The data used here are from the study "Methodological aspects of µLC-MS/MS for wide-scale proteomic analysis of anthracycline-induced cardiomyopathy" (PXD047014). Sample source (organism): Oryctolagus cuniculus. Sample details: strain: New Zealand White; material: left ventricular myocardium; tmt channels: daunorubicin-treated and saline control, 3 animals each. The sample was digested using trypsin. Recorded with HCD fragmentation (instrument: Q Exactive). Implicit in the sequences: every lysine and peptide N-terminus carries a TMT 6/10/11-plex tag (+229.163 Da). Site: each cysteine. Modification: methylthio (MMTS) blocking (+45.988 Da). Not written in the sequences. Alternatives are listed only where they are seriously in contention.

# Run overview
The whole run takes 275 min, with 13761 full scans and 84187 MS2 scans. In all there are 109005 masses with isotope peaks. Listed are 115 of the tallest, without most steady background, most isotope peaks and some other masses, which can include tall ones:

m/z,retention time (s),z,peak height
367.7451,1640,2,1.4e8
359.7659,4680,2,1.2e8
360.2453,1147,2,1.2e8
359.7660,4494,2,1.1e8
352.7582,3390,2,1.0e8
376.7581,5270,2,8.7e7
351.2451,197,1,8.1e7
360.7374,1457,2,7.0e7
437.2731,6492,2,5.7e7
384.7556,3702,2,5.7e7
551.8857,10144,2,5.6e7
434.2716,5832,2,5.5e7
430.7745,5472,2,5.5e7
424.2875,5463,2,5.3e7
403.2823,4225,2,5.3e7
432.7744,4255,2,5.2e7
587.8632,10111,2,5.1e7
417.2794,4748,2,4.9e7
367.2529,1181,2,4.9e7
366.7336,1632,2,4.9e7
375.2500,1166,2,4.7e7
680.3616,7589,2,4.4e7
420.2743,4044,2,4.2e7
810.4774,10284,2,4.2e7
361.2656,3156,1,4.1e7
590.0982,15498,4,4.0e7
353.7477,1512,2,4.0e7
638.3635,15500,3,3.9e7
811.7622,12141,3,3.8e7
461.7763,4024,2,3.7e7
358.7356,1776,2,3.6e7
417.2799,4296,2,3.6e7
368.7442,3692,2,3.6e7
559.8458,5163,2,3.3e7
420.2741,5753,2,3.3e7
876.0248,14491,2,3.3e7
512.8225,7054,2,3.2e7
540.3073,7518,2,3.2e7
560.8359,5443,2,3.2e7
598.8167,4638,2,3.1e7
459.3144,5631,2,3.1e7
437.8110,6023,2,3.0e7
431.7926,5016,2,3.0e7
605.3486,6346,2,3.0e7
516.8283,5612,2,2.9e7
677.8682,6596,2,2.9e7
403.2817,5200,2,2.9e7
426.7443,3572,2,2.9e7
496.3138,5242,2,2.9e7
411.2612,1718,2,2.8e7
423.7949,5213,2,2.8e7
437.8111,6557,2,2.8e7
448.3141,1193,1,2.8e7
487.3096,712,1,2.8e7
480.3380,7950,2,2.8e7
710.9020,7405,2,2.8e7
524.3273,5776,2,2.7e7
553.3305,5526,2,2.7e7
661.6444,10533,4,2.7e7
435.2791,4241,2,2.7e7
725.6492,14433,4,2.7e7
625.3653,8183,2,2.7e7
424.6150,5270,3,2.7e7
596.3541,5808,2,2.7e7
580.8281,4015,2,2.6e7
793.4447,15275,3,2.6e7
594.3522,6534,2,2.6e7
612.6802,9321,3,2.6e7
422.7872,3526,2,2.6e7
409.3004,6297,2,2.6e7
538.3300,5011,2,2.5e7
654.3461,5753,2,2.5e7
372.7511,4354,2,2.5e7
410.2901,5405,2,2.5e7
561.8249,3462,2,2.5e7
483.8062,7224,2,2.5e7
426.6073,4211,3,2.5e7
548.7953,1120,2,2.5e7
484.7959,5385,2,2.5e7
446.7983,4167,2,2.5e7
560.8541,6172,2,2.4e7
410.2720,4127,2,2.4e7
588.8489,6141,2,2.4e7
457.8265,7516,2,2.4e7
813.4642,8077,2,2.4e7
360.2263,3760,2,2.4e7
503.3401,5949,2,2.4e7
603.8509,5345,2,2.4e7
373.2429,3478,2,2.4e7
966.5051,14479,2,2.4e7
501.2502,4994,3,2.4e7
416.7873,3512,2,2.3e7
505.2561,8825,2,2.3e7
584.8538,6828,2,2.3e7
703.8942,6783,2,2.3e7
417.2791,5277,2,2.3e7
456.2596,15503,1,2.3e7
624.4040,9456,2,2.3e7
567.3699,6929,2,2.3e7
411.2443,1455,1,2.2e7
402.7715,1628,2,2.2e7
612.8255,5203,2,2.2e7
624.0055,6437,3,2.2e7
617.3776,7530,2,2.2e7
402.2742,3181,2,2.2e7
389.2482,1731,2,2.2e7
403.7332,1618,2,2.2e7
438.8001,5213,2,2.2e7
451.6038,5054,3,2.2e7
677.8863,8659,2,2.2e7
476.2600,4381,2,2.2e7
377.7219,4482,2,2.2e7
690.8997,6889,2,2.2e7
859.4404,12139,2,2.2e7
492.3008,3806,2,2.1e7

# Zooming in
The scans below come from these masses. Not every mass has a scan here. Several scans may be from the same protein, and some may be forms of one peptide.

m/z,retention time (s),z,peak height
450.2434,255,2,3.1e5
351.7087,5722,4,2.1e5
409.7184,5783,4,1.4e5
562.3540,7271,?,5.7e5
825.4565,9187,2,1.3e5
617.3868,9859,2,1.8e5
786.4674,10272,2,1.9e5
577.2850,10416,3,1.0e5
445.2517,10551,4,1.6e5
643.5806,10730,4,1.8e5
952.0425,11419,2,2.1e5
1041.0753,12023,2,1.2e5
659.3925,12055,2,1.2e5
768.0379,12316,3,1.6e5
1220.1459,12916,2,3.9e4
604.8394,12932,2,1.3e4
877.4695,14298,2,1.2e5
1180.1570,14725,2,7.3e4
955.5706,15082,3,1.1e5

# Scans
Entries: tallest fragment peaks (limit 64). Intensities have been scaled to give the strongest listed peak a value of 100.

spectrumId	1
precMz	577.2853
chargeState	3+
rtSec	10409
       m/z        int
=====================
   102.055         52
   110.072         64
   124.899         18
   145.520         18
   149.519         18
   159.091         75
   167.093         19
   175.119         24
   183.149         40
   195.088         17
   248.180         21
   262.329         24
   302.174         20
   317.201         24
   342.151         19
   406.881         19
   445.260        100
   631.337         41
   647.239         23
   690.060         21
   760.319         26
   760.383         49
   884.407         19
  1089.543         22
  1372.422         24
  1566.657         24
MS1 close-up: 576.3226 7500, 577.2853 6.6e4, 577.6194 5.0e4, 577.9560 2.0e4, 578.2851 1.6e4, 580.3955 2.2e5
Candidates, best first:
1. SQWEPLLEGHCR [0.99]
Fragment matches: 175.119 -> y1, 647.239 -> y5, 760.319 -> y6, 317.201 -> b1, 445.260 -> b2, 631.337 -> b3, 760.383 -> b4, 167.093 -> int GH-CO, 195.088 -> int GH, 102.055 -> Imm-E, 110.072 -> Imm-H, 159.091 -> Imm-W

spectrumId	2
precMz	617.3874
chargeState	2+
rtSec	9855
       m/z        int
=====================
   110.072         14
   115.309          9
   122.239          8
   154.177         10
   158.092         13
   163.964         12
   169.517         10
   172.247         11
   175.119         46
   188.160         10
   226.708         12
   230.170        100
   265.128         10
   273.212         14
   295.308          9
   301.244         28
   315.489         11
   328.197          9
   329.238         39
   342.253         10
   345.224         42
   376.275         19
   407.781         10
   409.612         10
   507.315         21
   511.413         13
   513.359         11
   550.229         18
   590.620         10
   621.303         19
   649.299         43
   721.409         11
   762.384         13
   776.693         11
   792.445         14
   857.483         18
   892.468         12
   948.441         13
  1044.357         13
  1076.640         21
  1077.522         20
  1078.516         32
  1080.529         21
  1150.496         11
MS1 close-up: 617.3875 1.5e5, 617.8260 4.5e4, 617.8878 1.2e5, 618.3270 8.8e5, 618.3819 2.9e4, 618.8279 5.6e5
Candidates, best first:
1. VLAVDMK [0.95]
Fragment matches: 376.275 -> y1, 507.315 -> y2, 721.409 -> y4, 792.445 -> y5, 329.238 -> b1, 513.359 -> b3, 301.244 -> a1, 230.170 -> intact tag
Likely co-fragmented peptide: CNGVLEGIR [z=2] - 175.119 -> y1, 345.224 -> y3, 550.229 -> b3, 649.299 -> b4, 762.384 -> b5, 857.483 -> y8, 948.441 -> b7

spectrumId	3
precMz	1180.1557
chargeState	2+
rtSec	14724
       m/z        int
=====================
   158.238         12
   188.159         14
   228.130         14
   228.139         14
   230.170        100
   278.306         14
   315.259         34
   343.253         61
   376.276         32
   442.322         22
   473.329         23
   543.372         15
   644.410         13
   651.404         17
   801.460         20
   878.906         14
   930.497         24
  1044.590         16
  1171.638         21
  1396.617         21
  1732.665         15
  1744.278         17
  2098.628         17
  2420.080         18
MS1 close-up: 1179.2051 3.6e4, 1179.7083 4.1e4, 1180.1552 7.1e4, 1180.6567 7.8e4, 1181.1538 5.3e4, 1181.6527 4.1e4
Candidates, best first:
1. IVTEEEIQFYVQQFK [0.99]
Fragment matches: 376.276 -> y1, 651.404 -> y3, 343.253 -> b1, 442.322 -> b2, 543.372 -> b3, 801.460 -> b5, 930.497 -> b6, 1171.638 -> b8, 315.259 -> a1, 230.170 -> intact tag

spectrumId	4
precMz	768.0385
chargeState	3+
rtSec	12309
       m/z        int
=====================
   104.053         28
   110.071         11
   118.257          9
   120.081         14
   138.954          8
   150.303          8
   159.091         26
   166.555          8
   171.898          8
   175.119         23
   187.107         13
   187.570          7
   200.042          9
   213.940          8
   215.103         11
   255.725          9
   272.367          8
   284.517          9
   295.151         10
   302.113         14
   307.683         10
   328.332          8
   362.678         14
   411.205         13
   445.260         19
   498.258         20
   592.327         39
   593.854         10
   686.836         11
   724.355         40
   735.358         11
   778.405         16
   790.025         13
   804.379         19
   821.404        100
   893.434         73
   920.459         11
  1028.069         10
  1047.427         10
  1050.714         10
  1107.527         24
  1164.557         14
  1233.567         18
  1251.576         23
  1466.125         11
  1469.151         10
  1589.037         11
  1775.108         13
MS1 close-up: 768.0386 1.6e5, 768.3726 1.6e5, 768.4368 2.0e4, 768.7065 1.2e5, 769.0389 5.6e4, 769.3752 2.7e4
Candidates, best first:
1. NTFWDVDGSMVPPEWHR [0.99]
Fragment matches: 175.119 -> y1, 498.258 -> y3, 724.355 -> y5, 362.678 -> y5^2, 821.404 -> y6, 411.205 -> y6^2, 445.260 -> b2, 592.327 -> b3, 778.405 -> b4, 893.434 -> b5, 1107.527 -> b7, 1164.557 -> b8, 1251.576 -> b9, 295.151 -> y2-NH3, 804.379 -> y6-NH3, 1233.567 -> b9-H2O, 187.107 -> int DV-CO, 215.103 -> int DV, 302.113 -> int WD, 104.053 -> Imm-M, 110.071 -> Imm-H, 120.081 -> Imm-F, 159.091 -> Imm-W

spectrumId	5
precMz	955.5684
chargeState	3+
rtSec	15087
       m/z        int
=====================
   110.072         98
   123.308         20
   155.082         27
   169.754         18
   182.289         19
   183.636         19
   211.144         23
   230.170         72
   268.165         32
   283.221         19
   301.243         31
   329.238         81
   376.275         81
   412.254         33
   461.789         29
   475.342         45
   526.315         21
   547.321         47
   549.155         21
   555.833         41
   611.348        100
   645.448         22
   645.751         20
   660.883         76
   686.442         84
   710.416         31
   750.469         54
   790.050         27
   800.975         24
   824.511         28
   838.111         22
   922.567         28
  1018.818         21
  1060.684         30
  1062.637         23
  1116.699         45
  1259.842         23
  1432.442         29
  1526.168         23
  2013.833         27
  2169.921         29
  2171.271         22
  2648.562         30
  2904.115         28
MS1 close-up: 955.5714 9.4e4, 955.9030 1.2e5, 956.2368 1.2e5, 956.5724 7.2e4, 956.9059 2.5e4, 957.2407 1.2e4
Candidates, best first:
1. VPFIHVGNQVVSELGPIVQFVK [0.99]
Fragment matches: 376.275 -> y1, 475.342 -> y2, 750.469 -> y4, 1116.699 -> y8, 329.238 -> b1, 686.442 -> b4, 412.254 -> b5^2, 922.567 -> b6, 461.789 -> b6^2, 547.321 -> b8^2, 611.348 -> b9^2, 660.883 -> b10^2, 710.416 -> b11^2, 301.243 -> a1, 155.082 -> int GP, 211.144 -> int PI, 268.165 -> int LGP, 110.072 -> Imm-H, 230.170 -> intact tag

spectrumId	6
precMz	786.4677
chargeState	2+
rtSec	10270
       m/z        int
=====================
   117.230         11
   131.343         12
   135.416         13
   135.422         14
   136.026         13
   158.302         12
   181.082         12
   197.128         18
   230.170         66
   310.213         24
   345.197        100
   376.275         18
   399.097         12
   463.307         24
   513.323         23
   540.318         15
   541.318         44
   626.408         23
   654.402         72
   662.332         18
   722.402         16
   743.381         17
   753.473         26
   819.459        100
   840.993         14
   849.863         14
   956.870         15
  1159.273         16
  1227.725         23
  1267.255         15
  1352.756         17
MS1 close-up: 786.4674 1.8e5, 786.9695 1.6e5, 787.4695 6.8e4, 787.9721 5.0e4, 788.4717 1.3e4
Candidates, best first:
1. DPVLVPQMSK [0.99]
Fragment matches: 376.275 -> y1, 463.307 -> y2, 722.402 -> y4, 819.459 -> y5, 1227.725 -> y9, 345.197 -> b1, 541.318 -> b3, 654.402 -> b4, 753.473 -> b5, 513.323 -> a3, 626.408 -> a4, 197.128 -> int PV, 310.213 -> int PVL, 230.170 -> intact tag

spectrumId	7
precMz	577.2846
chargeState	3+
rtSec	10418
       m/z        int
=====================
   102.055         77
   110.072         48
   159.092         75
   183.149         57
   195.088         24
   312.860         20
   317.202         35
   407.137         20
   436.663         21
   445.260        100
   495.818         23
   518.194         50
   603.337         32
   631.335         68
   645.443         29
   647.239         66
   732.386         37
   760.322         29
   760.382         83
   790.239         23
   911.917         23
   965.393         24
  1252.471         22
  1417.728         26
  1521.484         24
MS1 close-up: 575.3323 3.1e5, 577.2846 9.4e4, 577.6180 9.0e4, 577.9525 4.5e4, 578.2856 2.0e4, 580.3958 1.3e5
The same precursor as scan 1 and at about the same time. The peaks in common include that scan's b1, b2, b3, b4, y5 and y6.
Candidates, best first:
1. SQWEPLLEGHCR [0.99]
Fragment matches: 518.194 -> y4, 647.239 -> y5, 760.322 -> y6, 317.202 -> b1, 445.260 -> b2, 631.335 -> b3, 760.382 -> b4, 732.386 -> a4, 195.088 -> int GH, 102.055 -> Imm-E, 110.072 -> Imm-H, 159.092 -> Imm-W

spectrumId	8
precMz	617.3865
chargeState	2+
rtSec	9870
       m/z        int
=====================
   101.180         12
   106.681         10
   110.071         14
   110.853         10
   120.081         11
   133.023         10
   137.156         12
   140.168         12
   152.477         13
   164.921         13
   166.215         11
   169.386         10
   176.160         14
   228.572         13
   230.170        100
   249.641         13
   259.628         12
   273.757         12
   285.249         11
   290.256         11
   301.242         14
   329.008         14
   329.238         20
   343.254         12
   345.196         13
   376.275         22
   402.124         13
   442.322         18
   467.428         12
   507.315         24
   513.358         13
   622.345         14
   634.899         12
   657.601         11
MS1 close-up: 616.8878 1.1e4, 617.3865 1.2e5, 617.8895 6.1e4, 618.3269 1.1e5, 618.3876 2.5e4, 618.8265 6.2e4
Same precursor as scan 2 and at about the same time. Shared peaks include that scan's b1, b3, y1 and y2.
Candidates, best first:
1. VLAVDMK [0.98]
Fragment matches: 376.275 -> y1, 507.315 -> y2, 622.345 -> y3, 329.238 -> b1, 442.322 -> b2, 513.358 -> b3, 301.242 -> a1, 230.170 -> intact tag

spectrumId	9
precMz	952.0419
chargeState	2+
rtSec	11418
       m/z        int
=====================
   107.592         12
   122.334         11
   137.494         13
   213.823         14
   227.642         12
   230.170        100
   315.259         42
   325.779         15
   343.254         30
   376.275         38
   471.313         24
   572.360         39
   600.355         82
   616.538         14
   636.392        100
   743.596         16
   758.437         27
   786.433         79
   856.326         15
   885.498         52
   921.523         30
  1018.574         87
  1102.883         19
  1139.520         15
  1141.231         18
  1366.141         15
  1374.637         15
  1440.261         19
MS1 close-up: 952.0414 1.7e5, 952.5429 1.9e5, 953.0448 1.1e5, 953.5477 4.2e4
Candidates, best first:
1. IQEWVPPSTPYK [0.99]
Fragment matches: 376.275 -> y1, 636.392 -> y3, 921.523 -> y6, 1018.574 -> y7, 343.254 -> b1, 471.313 -> b2, 600.355 -> b3, 786.433 -> b4, 885.498 -> b5, 315.259 -> a1, 572.360 -> a3, 758.437 -> a4, 230.170 -> intact tag

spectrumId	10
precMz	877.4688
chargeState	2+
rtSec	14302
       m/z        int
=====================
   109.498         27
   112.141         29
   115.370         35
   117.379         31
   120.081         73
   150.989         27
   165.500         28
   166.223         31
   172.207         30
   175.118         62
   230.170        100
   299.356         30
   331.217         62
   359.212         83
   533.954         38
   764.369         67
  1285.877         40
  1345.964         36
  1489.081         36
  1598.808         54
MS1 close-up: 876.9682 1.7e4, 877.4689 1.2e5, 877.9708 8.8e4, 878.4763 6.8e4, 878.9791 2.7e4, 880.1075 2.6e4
Candidates, best first: none found

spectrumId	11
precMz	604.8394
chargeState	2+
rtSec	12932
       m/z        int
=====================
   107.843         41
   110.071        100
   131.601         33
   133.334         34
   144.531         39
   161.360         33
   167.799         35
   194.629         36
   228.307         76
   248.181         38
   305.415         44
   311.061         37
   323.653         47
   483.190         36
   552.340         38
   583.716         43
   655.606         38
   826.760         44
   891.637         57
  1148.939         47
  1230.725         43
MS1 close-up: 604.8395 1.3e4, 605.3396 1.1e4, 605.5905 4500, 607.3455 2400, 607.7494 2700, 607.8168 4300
Candidates, best first: no reliable match

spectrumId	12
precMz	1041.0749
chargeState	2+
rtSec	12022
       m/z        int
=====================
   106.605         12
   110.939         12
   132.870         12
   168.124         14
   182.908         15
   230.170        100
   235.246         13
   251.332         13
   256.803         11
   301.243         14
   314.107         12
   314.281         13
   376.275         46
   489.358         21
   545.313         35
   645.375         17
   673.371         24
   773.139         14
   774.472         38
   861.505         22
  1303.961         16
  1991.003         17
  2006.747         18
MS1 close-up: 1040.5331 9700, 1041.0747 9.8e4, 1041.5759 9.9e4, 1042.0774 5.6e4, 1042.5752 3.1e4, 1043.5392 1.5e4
Candidates, best first: none found

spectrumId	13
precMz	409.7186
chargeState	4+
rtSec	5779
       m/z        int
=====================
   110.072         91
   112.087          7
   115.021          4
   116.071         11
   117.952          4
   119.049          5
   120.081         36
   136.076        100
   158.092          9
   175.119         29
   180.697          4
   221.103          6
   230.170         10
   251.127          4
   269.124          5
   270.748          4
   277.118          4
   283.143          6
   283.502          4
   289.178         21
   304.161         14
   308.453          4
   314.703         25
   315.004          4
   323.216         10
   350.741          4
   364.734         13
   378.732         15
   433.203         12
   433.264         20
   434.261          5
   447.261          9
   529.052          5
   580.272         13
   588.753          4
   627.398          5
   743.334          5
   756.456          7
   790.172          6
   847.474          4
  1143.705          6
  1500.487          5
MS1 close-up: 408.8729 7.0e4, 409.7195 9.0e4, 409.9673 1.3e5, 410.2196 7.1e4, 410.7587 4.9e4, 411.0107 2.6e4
Candidates, best first:
1. RIEQHYFEER [0.99]
Fragment matches: 175.119 -> y1, 304.161 -> y2, 433.203 -> y3, 580.272 -> y4, 743.334 -> y5, 314.703 -> b3^2, 756.456 -> b4, 378.732 -> b4^2, 447.261 -> b5^2, 158.092 -> y1-NH3, 277.118 -> int FE, 110.072 -> Imm-H, 112.087 -> Imm-R-NH3, 120.081 -> Imm-F, 136.076 -> Imm-Y, 230.170 -> intact tag

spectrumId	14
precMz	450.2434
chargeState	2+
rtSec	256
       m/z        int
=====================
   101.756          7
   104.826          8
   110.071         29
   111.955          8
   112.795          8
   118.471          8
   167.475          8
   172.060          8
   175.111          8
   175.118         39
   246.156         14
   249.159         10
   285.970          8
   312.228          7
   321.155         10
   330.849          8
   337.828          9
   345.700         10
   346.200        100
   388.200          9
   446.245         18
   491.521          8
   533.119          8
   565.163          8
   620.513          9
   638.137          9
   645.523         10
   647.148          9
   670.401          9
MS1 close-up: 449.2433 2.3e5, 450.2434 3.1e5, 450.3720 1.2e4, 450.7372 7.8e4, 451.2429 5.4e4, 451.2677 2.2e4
Candidates, best first: no peptide assigned

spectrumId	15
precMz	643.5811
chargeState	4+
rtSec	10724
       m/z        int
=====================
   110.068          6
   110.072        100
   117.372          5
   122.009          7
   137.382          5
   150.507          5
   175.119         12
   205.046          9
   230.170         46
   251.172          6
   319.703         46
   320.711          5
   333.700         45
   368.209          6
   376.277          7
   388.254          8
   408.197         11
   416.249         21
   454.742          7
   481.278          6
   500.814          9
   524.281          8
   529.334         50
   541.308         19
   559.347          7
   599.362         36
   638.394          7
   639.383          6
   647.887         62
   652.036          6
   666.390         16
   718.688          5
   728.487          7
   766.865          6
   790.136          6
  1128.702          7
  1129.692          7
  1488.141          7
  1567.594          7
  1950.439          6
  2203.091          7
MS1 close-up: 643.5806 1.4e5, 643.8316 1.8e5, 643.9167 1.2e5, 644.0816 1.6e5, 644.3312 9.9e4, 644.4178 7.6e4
Candidates, best first:
1. WLHCMTDDPPTTKPPTAR [0.90]
Fragment matches: 175.119 -> y1, 541.308 -> y5, 599.362 -> y9^2, 647.887 -> y10^2, 416.249 -> b1, 529.334 -> b2, 666.390 -> b3, 333.700 -> b3^2, 408.197 -> b4^2, 524.281 -> y5-NH3, 388.254 -> a1, 638.394 -> a3, 110.072 -> Imm-H, 230.170 -> intact tag

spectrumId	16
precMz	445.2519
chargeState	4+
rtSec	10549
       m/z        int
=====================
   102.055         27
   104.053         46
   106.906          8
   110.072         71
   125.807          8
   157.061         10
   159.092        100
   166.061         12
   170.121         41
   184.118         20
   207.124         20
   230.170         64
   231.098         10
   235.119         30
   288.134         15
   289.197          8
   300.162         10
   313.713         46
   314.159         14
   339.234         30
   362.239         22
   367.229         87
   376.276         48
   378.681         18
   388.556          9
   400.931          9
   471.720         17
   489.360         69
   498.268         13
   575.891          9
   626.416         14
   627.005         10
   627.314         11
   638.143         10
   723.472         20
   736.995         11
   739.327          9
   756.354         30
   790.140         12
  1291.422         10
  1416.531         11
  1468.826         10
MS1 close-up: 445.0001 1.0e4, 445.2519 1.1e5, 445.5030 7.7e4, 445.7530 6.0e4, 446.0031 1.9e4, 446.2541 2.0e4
Candidates, best first:
1. HMEEWIPHLK [0.99]
Fragment matches: 376.276 -> y1, 489.360 -> y2, 626.416 -> y3, 313.713 -> y3^2, 723.472 -> y4, 362.239 -> y4^2, 367.229 -> b1, 184.118 -> b1^2, 498.268 -> b2, 627.314 -> b3, 314.159 -> b3^2, 756.354 -> b4, 378.681 -> b4^2, 471.720 -> b5^2, 339.234 -> a1, 207.124 -> int PH-CO, 235.119 -> int PH, 102.055 -> Imm-E, 104.053 -> Imm-M, 110.072 -> Imm-H, 159.092 -> Imm-W, 230.170 -> intact tag

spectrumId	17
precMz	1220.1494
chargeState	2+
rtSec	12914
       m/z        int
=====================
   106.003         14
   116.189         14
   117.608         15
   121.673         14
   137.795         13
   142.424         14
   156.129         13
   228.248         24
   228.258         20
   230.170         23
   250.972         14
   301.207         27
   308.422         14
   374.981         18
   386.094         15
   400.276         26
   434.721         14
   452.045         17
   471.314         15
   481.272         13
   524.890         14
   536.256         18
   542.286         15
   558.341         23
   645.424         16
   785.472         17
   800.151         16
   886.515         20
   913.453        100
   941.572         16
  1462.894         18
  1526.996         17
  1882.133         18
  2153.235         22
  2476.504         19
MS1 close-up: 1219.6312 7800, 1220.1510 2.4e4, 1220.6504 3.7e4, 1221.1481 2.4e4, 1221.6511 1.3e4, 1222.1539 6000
Candidates, best first:
1. AVASLNTPFIPADPNVPAMER [0.90]
Fragment matches: 913.453 -> y8, 301.207 -> b1, 400.276 -> b2, 471.314 -> b3, 558.341 -> b4, 785.472 -> b6, 886.515 -> b7, 230.170 -> intact tag

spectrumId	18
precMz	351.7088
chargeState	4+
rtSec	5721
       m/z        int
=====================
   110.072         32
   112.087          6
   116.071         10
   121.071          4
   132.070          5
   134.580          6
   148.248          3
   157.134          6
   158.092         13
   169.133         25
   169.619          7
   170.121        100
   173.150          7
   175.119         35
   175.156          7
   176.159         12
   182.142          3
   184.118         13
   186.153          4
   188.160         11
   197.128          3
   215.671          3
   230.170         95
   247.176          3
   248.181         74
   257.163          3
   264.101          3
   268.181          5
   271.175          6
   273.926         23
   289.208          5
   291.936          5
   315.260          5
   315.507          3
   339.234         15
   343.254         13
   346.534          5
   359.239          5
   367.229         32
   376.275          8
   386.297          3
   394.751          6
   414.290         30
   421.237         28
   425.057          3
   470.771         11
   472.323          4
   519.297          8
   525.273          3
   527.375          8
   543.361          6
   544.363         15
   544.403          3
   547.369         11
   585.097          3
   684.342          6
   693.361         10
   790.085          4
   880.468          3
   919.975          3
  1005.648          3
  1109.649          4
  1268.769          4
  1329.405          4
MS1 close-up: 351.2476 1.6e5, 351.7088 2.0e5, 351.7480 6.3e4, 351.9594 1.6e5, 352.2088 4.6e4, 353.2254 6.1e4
Candidates, best first: unknown

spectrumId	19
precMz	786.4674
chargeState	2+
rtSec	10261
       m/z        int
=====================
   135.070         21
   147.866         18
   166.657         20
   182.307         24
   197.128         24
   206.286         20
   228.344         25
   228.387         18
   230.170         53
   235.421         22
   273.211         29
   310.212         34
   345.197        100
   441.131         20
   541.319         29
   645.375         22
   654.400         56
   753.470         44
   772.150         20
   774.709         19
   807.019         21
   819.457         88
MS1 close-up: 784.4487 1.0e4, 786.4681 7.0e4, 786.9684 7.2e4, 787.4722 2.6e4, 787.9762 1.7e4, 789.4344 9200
Same precursor as scan 6 and at about the same time. Recurring here: that scan's b1, b3, b4, b5 and y5.
Candidates, best first:
1. DPVLVPQMSK [0.90]
Fragment matches: 819.457 -> y5, 345.197 -> b1, 541.319 -> b3, 654.400 -> b4, 753.470 -> b5, 197.128 -> int PV, 310.212 -> int PVL, 230.170 -> intact tag

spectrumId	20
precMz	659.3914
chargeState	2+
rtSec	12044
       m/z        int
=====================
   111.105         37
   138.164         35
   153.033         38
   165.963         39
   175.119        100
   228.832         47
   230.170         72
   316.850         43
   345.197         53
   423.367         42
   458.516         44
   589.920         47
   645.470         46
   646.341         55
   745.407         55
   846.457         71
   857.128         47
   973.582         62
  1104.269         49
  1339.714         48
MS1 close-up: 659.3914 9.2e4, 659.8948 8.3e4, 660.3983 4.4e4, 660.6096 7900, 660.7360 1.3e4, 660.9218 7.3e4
Candidates, best first:
1. DLGMVTILAR [0.99]
Fragment matches: 175.119 -> y1, 973.582 -> y9, 345.197 -> b1, 646.341 -> b4, 745.407 -> b5, 846.457 -> b6, 230.170 -> intact tag

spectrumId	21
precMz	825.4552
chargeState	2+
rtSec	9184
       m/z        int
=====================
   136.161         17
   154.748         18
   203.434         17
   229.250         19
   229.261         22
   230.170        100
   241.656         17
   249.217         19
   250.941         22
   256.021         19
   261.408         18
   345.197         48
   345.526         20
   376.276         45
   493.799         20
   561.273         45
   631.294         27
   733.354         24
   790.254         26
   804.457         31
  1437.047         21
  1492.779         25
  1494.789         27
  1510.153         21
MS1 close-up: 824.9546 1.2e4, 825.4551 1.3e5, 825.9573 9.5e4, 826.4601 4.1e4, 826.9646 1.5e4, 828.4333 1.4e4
Candidates, best first:
1. DTDTALGELEK [0.99]
Fragment matches: 376.276 -> y1, 345.197 -> b1, 561.273 -> b3, 733.354 -> b5, 230.170 -> intact tag

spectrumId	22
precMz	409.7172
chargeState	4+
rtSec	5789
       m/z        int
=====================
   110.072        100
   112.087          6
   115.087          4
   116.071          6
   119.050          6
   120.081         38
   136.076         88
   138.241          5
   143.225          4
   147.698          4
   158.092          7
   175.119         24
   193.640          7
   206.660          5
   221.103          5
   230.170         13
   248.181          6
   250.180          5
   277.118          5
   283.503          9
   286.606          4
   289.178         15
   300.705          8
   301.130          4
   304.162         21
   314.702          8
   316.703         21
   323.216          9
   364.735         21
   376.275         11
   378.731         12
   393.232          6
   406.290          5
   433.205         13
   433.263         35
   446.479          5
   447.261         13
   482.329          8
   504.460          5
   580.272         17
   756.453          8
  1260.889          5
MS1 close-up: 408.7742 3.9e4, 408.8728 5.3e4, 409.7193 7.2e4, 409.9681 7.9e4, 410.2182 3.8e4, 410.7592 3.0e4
Same precursor as scan 13 and at about the same time. Recurring here: that scan's b3^2, b4, b4^2, b5^2, y1, y2, y3 and y4.
Candidates, best first:
1. RIEQHYFEER [0.99]
Fragment matches: 175.119 -> y1, 304.162 -> y2, 433.205 -> y3, 580.272 -> y4, 193.640 -> b1^2, 250.180 -> b2^2, 314.702 -> b3^2, 756.453 -> b4, 378.731 -> b4^2, 447.261 -> b5^2, 158.092 -> y1-NH3, 482.329 -> b2-NH3, 277.118 -> int FE, 301.130 -> int HY, 110.072 -> Imm-H, 112.087 -> Imm-R-NH3, 120.081 -> Imm-F, 136.076 -> Imm-Y, 230.170 -> intact tag

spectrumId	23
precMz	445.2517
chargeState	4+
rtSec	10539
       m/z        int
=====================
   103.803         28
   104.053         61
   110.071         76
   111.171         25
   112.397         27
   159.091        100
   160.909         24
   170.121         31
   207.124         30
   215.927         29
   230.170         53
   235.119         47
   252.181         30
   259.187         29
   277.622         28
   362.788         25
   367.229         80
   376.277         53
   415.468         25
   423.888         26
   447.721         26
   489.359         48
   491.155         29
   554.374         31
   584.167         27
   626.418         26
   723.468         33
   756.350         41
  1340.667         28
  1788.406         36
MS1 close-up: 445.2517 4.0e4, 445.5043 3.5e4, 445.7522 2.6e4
Same precursor as scan 16 and at about the same time. The peaks in common include scan 16's b1, b4, y1, y2, y3 and y4.
Candidates, best first:
1. HMEEWIPHLK [0.99]
Fragment matches: 376.277 -> y1, 489.359 -> y2, 626.418 -> y3, 723.468 -> y4, 367.229 -> b1, 756.350 -> b4, 207.124 -> int PH-CO, 235.119 -> int PH, 104.053 -> Imm-M, 110.071 -> Imm-H, 159.091 -> Imm-W, 230.170 -> intact tag

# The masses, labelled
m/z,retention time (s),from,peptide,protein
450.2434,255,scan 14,no label,-
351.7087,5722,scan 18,no label,-
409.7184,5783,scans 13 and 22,RIEQHYFEER,MTX2
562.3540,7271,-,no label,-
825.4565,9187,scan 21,DTDTALGELEK,ADAM2
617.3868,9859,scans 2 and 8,VLAVDMK,ADAM2
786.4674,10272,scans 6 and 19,DPVLVPQMSK,ADAM2
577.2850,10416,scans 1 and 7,SQWEPLLEGHCR,ADAM2
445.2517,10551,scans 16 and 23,HMEEWIPHLK,ADAM2
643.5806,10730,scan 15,WLHCMTDDPPTTKPPTAR,NDUFA12
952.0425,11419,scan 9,IQEWVPPSTPYK,NDUFA12
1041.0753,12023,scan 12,no label,-
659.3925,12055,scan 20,DLGMVTILAR,ADAM2
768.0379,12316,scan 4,NTFWDVDGSMVPPEWHR,NDUFA12
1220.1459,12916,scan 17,AVASLNTPFIPADPNVPAMER,ADAM2
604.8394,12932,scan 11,no label,-
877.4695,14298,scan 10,no label,-
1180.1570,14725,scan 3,IVTEEEIQFYVQQFK,ADAM2
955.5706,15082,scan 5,VPFIHVGNQVVSELGPIVQFVK,MTX2

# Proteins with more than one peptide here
- Scans 1, 2, 3, 6, 7, 8, 16, 17, 19, 20, 21 and 23: 8 peptides of Bifunctional epoxide hydrolase 2 (ADAM2, G1SQM2). These scans cover residues 61-72, 195-215, 288-294, 354-374, 441-455 and 496-515 of its 611 residues.
- Scans 4, 9 and 15: 3 peptides of NADH dehydrogenase [ubiquinone] 1 alpha subcomplex subunit 12 (NDUFA12, A0A5F9CX27). These scans cover residues 72-106 and 134-145 of its 145 residues.
- Scans 5, 13 and 22: 2 peptides of Metaxin-2 (MTX2, G1SVU0). These scans cover residues 72-93 and 248-257 of its 263 residues.